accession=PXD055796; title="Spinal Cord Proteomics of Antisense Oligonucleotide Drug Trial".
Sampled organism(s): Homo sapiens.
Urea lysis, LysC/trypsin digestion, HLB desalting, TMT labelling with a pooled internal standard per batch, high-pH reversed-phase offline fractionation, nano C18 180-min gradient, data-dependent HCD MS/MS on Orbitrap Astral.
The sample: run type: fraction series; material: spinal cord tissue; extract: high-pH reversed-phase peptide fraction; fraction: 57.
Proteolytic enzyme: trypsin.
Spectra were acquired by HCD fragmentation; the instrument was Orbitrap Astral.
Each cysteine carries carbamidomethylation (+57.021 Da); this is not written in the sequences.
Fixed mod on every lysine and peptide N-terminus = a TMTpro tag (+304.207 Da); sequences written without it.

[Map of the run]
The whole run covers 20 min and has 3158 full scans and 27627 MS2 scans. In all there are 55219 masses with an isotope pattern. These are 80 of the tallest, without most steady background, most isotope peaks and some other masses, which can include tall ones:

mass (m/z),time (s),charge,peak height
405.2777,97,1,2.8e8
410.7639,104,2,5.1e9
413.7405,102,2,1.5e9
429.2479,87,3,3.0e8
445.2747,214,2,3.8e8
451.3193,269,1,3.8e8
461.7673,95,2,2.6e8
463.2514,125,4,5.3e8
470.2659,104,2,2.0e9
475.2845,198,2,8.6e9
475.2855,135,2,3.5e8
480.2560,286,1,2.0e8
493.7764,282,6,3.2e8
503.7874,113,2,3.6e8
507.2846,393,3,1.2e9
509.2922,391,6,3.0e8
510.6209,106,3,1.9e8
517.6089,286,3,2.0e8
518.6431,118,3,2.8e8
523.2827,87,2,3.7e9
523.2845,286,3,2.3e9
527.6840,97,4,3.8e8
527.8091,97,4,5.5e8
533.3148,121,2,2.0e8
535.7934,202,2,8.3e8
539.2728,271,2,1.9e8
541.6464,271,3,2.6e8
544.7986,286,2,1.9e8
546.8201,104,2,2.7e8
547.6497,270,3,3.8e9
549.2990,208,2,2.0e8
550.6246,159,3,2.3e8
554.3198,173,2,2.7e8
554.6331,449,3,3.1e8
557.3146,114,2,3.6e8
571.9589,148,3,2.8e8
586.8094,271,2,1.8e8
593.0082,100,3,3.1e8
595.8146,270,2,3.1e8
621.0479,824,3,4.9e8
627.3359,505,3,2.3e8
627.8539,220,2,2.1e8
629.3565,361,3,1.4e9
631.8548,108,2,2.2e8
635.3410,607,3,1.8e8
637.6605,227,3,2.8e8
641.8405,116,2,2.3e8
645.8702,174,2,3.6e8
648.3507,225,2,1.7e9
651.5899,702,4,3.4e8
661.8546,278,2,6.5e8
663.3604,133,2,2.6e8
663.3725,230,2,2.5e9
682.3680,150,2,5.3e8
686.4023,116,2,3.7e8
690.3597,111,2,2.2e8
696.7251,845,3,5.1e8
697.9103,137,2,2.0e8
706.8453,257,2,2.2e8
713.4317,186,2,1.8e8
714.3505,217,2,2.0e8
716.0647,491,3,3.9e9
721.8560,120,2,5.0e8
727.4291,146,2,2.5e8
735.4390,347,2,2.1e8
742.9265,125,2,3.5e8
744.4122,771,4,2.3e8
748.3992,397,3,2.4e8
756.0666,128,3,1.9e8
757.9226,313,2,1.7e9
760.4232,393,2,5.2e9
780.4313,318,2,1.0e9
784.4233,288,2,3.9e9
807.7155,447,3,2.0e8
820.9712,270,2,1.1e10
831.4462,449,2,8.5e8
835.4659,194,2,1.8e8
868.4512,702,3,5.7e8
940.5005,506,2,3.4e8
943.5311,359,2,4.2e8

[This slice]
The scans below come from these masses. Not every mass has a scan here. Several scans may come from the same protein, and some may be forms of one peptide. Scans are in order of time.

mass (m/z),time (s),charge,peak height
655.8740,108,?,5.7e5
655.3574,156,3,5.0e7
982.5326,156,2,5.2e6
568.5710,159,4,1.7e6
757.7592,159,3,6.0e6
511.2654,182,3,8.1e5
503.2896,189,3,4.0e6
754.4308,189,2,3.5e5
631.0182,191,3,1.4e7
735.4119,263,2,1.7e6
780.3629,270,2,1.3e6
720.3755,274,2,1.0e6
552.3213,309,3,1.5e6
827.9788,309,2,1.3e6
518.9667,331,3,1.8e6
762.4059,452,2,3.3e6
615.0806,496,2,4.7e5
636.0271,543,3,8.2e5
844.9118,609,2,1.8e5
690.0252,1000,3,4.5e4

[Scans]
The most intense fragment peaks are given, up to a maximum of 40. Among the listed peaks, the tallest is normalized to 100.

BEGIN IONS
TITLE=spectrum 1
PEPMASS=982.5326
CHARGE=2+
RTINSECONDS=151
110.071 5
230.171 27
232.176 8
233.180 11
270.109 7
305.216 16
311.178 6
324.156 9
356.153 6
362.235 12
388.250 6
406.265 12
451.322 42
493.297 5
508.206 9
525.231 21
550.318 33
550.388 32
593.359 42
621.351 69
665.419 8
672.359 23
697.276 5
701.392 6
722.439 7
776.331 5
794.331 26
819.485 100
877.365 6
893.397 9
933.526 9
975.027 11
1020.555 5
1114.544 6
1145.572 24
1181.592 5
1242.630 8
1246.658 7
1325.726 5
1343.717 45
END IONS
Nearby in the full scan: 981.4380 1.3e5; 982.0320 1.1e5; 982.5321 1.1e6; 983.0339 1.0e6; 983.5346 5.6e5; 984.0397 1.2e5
Suggested sequence: TSGAPPESNPGDVK
ID confidence: 99%
Alternative assignments: none close
Protein: Neurofascin (NFASC, O94856)
Interpreted peaks: 270.109 [PGD internal]; 305.216 [cleaved tag]; 324.156 [PPE internal]; 406.265 [b1]; 451.322 [y1]; 493.297 [b2]; 525.231 [PPESN internal]; 550.318 [b3]; 550.388 [y2]; 593.359 [a4]; 621.351 [b4]; 665.419 [y3]; 672.359 [y10^2+]; 722.439 [y4]; 819.485 [y5]; 933.526 [y6]; 1020.555 [y7]; 1145.572 [b9]; 1242.630 [b10]; 1246.658 [y9]; 1325.726 [y10-H2O]; 1343.717 [y10]

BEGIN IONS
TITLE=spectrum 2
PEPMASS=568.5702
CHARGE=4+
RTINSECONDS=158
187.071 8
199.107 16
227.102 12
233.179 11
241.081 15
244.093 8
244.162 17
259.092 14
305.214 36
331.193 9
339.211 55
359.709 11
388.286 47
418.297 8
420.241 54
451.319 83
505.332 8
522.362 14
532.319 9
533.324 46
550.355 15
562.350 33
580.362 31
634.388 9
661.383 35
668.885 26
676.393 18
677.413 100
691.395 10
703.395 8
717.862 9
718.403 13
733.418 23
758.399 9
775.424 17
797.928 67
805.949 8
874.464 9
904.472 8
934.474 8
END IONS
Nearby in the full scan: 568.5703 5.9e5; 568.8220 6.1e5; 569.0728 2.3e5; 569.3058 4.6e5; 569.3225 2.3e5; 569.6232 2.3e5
Suggested sequence: DLQGGEKEEPEK
ID confidence: 99%
Alternative assignments: none close
Protein: Synaptotagmin-2 (SYT2, Q8N9I0)
Interpreted peaks: 187.071 [GE internal]; 199.107 [EP-CO internal]; 227.102 [EP internal]; 241.081 [EE-H2O internal]; 244.093 [GGE internal]; 259.092 [EE internal]; 305.214 [cleaved tag]; 339.211 [y3^2+]; 420.241 [b1]; 451.319 [y1]; 505.332 [a2]; 533.324 [b2]; 562.350 [y2-H2O]; 580.362 [y2]; 661.383 [b3]; 668.885 [b7^2+]; 676.393 [GGEK internal]; 677.413 [y3]; 691.395 [EKE internal]; 718.403 [b4]; 733.418 [b8^2+]; 758.399 [b5-NH3]; 775.424 [b5]; 797.928 [b9^2+]; 805.949 [y9^2+]; 904.472 [b6]

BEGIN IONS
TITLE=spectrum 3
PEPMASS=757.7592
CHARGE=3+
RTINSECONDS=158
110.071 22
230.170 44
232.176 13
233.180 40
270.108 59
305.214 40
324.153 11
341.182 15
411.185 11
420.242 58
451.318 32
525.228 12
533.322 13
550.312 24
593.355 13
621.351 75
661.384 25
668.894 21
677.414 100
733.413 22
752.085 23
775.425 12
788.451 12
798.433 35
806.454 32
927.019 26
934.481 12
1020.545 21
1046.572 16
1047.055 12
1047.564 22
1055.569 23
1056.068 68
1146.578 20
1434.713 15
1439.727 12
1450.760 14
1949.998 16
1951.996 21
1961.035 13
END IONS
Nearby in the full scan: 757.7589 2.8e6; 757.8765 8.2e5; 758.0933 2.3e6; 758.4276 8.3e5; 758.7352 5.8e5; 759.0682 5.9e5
The same neutral mass as scan 2, at another charge and at about the same time. The peaks in common include scan 2's b1, b2, b3, b5, b7^2+, b8^2+, y1 and y3.
Suggested sequence: DLQGGEKEEPEK
ID confidence: 99%
Alternative assignments: none close
Protein: Synaptotagmin-2 (SYT2, Q8N9I0)
Interpreted peaks: 305.214 [cleaved tag]; 420.242 [b1]; 451.318 [y1]; 533.322 [b2]; 661.384 [b3]; 668.894 [b7^2+]; 677.414 [y3]; 733.413 [b8^2+]; 752.085 [prec-NH3^3+]; 775.425 [b5]; 788.451 [y4-H2O]; 806.454 [y4]

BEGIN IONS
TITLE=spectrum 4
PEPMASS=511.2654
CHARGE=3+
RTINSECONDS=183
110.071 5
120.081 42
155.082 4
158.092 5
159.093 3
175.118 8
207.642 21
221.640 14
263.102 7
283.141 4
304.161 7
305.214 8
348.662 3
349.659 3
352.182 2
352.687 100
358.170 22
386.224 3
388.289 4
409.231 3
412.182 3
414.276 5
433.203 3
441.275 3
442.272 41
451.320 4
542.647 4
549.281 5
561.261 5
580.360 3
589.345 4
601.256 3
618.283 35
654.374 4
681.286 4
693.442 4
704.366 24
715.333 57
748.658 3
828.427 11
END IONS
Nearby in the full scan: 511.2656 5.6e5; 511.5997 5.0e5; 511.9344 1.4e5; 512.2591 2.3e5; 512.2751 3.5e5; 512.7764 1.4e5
Suggested sequence: HFDLPGQEER
ID confidence: 99%
Alternative assignments: none close
Protein: ATPase family AAA domain-containing protein 3A (ATAD3A, Q9NVI7) (or a close relative)
Interpreted peaks: 110.071 [imm. H]; 120.081 [imm. F]; 155.082 [PG internal]; 158.092 [y1-NH3]; 175.118 [y1]; 221.640 [b1^2+]; 263.102 [FD internal]; 283.141 [PGQ internal]; 304.161 [y2]; 305.214 [cleaved tag]; 349.659 [y6-NH3^2+]; 352.687 [b3^2+]; 358.170 [y6^2+]; 409.231 [b4^2+]; 412.182 [PGQE internal]; 414.276 [a1]; 433.203 [y3]; 442.272 [b1]; 561.261 [y4]; 589.345 [b2]; 601.256 [y5-NH3]; 618.283 [y5]; 704.366 [b3]; 715.333 [y6]; 828.427 [y7]

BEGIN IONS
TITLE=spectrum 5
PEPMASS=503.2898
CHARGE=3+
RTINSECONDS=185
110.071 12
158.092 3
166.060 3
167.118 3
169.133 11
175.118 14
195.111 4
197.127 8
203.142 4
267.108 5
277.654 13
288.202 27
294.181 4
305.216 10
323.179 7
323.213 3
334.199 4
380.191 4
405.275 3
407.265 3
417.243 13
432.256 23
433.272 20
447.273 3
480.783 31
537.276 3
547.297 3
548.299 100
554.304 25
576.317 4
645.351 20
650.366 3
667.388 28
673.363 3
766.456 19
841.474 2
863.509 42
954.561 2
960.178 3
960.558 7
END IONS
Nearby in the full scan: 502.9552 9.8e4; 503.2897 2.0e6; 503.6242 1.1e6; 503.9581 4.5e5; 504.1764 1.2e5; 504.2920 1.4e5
Suggested sequence: QDPPVIHELR
ID confidence: 99%
Alternative assignments: none close
Protein: DnaJ homolog subfamily B member 4 (DNAJB4, Q9UDY4)
Interpreted peaks: 110.071 [imm. H]; 158.092 [y1-NH3]; 167.118 [PP-CO internal]; 169.133 [PV-CO internal]; 175.118 [y1]; 195.111 [PP internal]; 197.127 [PV internal]; 267.108 [HE internal]; 277.654 [y4^2+]; 288.202 [y2]; 294.181 [PPV internal]; 305.216 [cleaved tag]; 334.199 [y5^2+]; 380.191 [IHE internal]; 405.275 [a1]; 407.265 [PPVI internal]; 417.243 [y3]; 432.256 [y7^2+]; 433.272 [b1]; 447.273 [PVIH internal]; 480.783 [y8^2+]; 537.276 [y4-NH3]; 548.299 [b2]; 554.304 [y4]; 645.351 [b3]; 650.366 [y5-NH3]; 667.388 [y5]; 673.363 [PPVIHE internal]; 766.456 [y6]; 841.474 [b5]; 863.509 [y7]; 954.561 [b6]; 960.558 [y8]

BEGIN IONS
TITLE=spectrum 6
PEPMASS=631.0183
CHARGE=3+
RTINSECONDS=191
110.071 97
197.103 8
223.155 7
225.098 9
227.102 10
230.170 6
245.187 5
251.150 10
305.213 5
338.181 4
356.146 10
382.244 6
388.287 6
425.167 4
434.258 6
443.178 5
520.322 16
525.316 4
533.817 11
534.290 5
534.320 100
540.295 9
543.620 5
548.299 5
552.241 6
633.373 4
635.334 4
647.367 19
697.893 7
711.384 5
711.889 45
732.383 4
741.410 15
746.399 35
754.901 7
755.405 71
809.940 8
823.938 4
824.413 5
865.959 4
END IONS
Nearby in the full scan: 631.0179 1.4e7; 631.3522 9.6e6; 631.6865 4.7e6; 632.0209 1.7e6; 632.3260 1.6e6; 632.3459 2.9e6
Suggested sequence: ENSKPEESHLL
ID confidence: 99%
Alternative assignments: none close
Protein: Proenkephalin-A (PENK, P01210)
Interpreted peaks: 110.071 [imm. H]; 197.103 [SH-CO internal]; 223.155 [HL-CO internal]; 225.098 [SH internal]; 227.102 [PE internal]; 245.187 [y2]; 251.150 [HL internal]; 305.213 [cleaved tag]; 338.181 [SHL internal]; 356.146 [PEE internal]; 382.244 [y3]; 434.258 [b1]; 443.178 [PEES internal]; 525.316 [b4-H2O^2+]; 534.320 [b4^2+]; 548.299 [b2]; 635.334 [b3]; 647.367 [b6^2+]; 711.889 [b7^2+]; 746.399 [b8-H2O^2+]; 755.405 [b8^2+]; 823.938 [b9^2+]; 824.413 [y7]

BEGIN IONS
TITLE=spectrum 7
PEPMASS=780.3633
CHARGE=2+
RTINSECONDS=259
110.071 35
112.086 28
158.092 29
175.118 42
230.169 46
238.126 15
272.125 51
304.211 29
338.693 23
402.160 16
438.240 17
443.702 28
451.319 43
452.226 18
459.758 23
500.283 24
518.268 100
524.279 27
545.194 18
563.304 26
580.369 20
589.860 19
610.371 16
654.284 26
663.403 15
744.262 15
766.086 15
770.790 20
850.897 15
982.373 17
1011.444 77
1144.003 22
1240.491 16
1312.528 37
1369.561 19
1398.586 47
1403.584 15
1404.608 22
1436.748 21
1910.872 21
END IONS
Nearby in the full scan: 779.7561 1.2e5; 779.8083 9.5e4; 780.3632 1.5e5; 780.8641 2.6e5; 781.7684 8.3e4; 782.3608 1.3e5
Suggested sequence: not identified

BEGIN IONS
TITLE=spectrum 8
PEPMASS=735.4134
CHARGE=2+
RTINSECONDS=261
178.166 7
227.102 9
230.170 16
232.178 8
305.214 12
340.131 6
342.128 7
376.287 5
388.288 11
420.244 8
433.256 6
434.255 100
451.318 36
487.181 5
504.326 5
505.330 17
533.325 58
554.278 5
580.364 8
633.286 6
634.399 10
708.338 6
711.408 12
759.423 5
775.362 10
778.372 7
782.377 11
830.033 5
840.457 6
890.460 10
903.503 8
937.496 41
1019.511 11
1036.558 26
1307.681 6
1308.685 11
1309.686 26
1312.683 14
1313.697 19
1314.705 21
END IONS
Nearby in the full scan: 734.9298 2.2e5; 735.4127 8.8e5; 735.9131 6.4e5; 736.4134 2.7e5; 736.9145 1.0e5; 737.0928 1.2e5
Suggested sequence: EVPEMEK
ID confidence: 99%
Alternative assignments: none close
Protein: Proenkephalin-A (PENK, P01210)
Interpreted peaks: 227.102 [PE internal]; 305.214 [cleaved tag]; 434.255 [b1]; 451.318 [y1]; 487.181 [PEME internal]; 505.330 [a2]; 533.325 [b2]; 580.364 [y2]; 711.408 [y3]; 759.423 [b4]; 840.457 [y4]; 890.460 [b5]; 937.496 [y5]; 1019.511 [b6]; 1036.558 [y6]

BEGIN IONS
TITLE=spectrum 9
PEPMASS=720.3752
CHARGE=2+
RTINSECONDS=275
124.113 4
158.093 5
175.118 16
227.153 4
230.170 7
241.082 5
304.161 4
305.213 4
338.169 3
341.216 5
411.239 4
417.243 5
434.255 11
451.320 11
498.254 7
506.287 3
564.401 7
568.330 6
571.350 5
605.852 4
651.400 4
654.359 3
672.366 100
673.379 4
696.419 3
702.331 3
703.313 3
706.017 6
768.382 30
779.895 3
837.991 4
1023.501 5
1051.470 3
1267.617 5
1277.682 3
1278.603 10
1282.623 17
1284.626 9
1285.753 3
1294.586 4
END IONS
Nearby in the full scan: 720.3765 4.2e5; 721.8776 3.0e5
Suggested sequence: SNFDPTGLER
ID confidence: 99%
Alternative assignments: none close
Protein: ATPase family AAA domain-containing protein 3A (ATAD3A, Q9NVI7) (or a close relative)
Interpreted peaks: 158.093 [y1-NH3]; 175.118 [y1]; 304.161 [y2]; 305.213 [cleaved tag]; 417.243 [y3]; 498.254 [PTGLE internal]; 506.287 [b2]; 654.359 [y6-H2O]; 672.366 [y6]; 768.382 [b4]; 1023.501 [b7]

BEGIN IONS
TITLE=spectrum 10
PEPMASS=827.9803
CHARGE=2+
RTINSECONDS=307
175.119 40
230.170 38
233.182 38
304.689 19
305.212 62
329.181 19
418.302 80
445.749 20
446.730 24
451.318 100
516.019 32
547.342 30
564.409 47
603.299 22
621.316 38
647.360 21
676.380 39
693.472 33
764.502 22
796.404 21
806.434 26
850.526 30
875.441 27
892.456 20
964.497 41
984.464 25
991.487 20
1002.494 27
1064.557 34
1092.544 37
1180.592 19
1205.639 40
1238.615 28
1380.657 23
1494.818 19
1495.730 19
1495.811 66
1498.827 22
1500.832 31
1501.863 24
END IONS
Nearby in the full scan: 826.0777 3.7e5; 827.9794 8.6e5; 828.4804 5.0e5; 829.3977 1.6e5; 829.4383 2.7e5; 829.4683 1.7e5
Suggested sequence: LEEESAQLK
ID confidence: 99%
Alternative assignments: none close
Protein: Rab GTPase-activating protein 1 (RABGAP1, Q9Y3P9)
Interpreted peaks: 305.212 [cleaved tag]; 418.302 [b1]; 451.318 [y1]; 547.342 [b2]; 564.409 [y2]; 676.380 [b3]; 850.526 [y5]; 892.456 [b5]

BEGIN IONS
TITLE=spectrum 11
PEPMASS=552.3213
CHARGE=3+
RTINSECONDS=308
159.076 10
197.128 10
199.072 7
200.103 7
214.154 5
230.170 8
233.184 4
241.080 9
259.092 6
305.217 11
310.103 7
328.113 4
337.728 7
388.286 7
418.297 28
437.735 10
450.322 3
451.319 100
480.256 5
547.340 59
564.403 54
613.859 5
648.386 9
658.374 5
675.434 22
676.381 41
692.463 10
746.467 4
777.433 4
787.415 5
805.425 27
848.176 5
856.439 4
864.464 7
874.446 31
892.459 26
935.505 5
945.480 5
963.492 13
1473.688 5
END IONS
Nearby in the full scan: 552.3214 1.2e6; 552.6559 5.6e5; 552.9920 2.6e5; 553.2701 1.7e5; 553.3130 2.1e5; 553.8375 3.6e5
The same neutral mass as scan 10, at another charge and at about the same time. Shared peaks include scan 10's b1, b2, b3, b5, y1 and y2.
Suggested sequence: LEEESAQLK
ID confidence: 99%
Alternative assignments: none close
Protein: Rab GTPase-activating protein 1 (RABGAP1, Q9Y3P9)
Interpreted peaks: 159.076 [SA internal]; 200.103 [AQ internal]; 241.080 [EE-H2O internal]; 259.092 [EE internal]; 418.297 [b1]; 451.319 [y1]; 547.340 [b2]; 564.403 [y2]; 648.386 [a3]; 658.374 [b3-H2O]; 675.434 [y3-NH3]; 676.381 [b3]; 692.463 [y3]; 746.467 [y4-NH3]; 777.433 [a4]; 787.415 [b4-H2O]; 805.425 [b4]; 864.464 [a5]; 874.446 [b5-H2O]; 892.459 [b5]; 935.505 [a6]; 945.480 [b6-H2O]; 963.492 [b6]

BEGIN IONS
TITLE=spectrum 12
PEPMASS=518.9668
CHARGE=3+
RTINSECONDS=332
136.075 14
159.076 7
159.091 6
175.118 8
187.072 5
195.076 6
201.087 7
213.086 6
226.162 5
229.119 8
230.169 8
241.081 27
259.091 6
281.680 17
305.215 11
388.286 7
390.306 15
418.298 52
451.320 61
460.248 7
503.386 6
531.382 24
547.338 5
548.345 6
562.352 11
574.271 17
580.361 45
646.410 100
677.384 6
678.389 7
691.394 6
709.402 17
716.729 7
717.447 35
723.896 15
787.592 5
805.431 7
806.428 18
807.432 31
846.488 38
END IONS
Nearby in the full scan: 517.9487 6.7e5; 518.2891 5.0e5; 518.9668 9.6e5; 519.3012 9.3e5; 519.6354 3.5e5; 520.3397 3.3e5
Suggested sequence: LIDAEEEK
ID confidence: 99%
Alternative assignments: none close
Protein: Rab GTPase-activating protein 1 (RABGAP1, Q9Y3P9)
Interpreted peaks: 159.076 [DA-CO internal]; 187.072 [DA internal]; 201.087 [AE internal]; 226.162 [y1^2+]; 229.119 [ID internal]; 241.081 [EE-H2O internal]; 259.091 [EE internal]; 281.680 [y2-H2O^2+]; 305.215 [cleaved tag]; 390.306 [a1]; 418.298 [b1]; 451.320 [y1]; 503.386 [a2]; 531.382 [b2]; 562.352 [y2-H2O]; 580.361 [y2]; 646.410 [b3]; 691.394 [y3-H2O]; 709.402 [y3]; 717.447 [b4]; 846.488 [b5]

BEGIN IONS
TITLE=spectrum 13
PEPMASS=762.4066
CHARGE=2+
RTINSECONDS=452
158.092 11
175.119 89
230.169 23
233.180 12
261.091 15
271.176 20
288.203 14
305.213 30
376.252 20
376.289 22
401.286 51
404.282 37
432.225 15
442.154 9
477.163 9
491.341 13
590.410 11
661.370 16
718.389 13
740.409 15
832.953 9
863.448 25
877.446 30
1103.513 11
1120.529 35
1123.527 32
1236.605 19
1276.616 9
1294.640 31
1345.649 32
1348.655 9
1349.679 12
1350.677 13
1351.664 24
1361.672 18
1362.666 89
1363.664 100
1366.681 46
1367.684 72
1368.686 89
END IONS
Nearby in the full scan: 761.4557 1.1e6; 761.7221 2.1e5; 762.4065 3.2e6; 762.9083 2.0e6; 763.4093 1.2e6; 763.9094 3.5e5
Suggested sequence: VNEDTMELIR
ID confidence: 65%
Alternative assignments: VNEDTMELLR, 30%
Protein: Long-chain fatty acid transport protein 4 (SLC27A4, Q6P1M0) (or a close relative)
Interpreted peaks under the best match: 158.092 [y1-NH3]; 175.119 [y1]; 271.176 [y2-NH3]; 288.203 [y2]; 305.213 [cleaved tag]; 376.289 [a1]; 401.286 [y3]; 404.282 [b1]; 477.163 [EDTM internal]; 661.370 [y5]; 863.448 [b5]; 877.446 [y7]; 1103.513 [y9-NH3]; 1120.529 [y9]; 1123.527 [b7]; 1236.605 [b8]; 1349.679 [b9]; 1350.677 [b9 13C]

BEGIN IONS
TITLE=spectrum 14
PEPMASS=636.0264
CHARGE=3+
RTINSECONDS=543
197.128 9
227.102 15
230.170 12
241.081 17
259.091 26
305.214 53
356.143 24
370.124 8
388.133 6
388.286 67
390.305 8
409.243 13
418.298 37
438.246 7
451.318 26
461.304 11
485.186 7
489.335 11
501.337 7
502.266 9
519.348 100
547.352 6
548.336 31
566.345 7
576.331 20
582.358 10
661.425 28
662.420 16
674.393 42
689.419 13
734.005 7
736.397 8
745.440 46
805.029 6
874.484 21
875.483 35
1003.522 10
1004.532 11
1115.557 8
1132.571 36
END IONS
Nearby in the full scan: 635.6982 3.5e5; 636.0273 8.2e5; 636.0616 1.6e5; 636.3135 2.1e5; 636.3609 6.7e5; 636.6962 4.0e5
Suggested sequence: LTPEEEEILN(-17.03)K
ID confidence: 75%
Alternative assignments: none close
Protein: Small ribosomal subunit protein eS8 (RPS8, P62241), if the peptide is right
Interpreted peaks: 227.102 [PE internal]; 241.081 [EE-H2O internal]; 259.091 [EE internal]; 305.214 [cleaved tag]; 356.143 [PEE internal]; 370.124 [EEE-H2O internal]; 388.133 [EEE internal]; 390.305 [a1]; 418.298 [b1]; 451.318 [y1]; 485.186 [PEEE internal]; 501.337 [b2-H2O]; 519.348 [b2]; 548.336 [y2]; 661.425 [y3]; 745.440 [b4]; 874.484 [b5]; 1003.522 [b6]; 1004.532 [b6 13C]; 1132.571 [b7]

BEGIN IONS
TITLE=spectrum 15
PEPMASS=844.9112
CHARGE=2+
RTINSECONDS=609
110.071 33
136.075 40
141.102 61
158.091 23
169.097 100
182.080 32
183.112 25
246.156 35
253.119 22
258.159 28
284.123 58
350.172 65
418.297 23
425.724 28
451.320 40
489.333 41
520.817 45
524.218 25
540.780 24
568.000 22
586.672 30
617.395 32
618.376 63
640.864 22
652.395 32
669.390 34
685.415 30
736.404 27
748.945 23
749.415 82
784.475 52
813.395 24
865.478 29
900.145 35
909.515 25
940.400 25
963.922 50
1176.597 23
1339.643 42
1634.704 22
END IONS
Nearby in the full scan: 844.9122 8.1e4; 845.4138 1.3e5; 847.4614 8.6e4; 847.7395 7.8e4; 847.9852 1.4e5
Suggested sequence: LAEMPADSGYPAY
ID confidence: 99%
Alternative assignments: none close
Protein: V-type proton ATPase catalytic subunit A (ATP6V1A, P38606)
Interpreted peaks: 136.075 [imm. Y]; 182.080 [y1]; 253.119 [y2]; 284.123 [PAD internal]; 350.172 [y3]; 418.297 [b1]; 489.333 [b2]; 618.376 [b3]; 749.415 [b4]; 940.400 [y9]; 1339.643 [b10]

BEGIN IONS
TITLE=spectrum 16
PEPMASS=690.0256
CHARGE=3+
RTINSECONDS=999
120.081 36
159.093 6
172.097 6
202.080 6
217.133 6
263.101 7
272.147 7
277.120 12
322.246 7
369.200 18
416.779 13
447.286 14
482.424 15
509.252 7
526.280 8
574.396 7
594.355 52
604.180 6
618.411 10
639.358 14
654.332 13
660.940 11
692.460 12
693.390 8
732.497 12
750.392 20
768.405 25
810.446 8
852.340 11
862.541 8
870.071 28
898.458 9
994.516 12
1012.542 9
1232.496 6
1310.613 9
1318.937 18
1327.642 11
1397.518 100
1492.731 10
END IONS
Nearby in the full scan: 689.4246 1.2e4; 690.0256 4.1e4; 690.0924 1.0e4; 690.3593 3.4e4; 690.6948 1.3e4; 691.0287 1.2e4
Suggested sequence: AAFFGGSNPFEIFFGR
ID confidence: 90%
Alternative assignments: none close
Protein: DnaJ homolog subfamily B member 4 (DNAJB4, Q9UDY4)
Interpreted peaks: 120.081 [imm. F]; 202.080 [GGS internal]; 447.286 [b2]; 509.252 [y4-NH3]; 526.280 [y4]; 594.355 [b3]; 639.358 [y5]; 750.392 [y6-H2O]; 768.405 [y6]; 898.458 [y7-NH3]; 994.516 [y8-H2O]; 1012.542 [y8]; 1310.613 [y12-NH3]; 1327.642 [y12]

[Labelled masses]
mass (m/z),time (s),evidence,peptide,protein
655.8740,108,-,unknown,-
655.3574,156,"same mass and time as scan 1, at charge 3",TSGAPPESNPGDVK,NFASC
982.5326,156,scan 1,TSGAPPESNPGDVK,NFASC
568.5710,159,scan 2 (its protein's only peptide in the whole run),DLQGGEKEEPEK,SYT2 (rests on one peptide)
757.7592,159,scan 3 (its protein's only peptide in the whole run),DLQGGEKEEPEK,SYT2 (rests on one peptide)
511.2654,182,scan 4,HFDLPGQEER,ATAD3A (or a close relative)
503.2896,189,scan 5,QDPPVIHELR,DNAJB4
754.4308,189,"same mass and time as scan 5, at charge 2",QDPPVIHELR,DNAJB4
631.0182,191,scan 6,ENSKPEESHLL,PENK
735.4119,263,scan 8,EVPEMEK,PENK
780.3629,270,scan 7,unknown,-
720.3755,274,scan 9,SNFDPTGLER,ATAD3A (or a close relative)
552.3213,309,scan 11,LEEESAQLK,RABGAP1
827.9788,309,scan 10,LEEESAQLK,RABGAP1
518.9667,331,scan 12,LIDAEEEK,RABGAP1
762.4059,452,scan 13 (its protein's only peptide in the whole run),VNEDTMELIR (I or L uncertain),SLC27A4 (or a close relative) (rests on one peptide)
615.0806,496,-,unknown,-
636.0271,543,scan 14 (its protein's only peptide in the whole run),LTPEEEEILN(-17.03)K (uncertain),"RPS8, if the peptide is right (rests on one peptide)"
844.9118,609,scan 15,LAEMPADSGYPAY,ATP6V1A
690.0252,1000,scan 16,AAFFGGSNPFEIFFGR,DNAJB4

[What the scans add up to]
- Scans 4 and 9: 2 peptides of ATPase family AAA domain-containing protein 3A (ATAD3A, Q9NVI7). These scans cover residues 48-57 and 472-481 of its 586 residues. Each could also come from a close relative.
- Scans 5 and 16: 2 peptides of DnaJ homolog subfamily B member 4 (DNAJB4, Q9UDY4). These scans cover residues 99-114 and 156-165 of its 337 residues.
- Scans 6 and 8: 2 peptides of Proenkephalin-A (PENK, P01210). These scans cover residues 86-96 and 253-259 of its 267 residues.
- Scans 10, 11 and 12: 2 peptides of Rab GTPase-activating protein 1 (RABGAP1, Q9Y3P9). These scans cover residues 895-902 and 905-913 of its 1069 residues.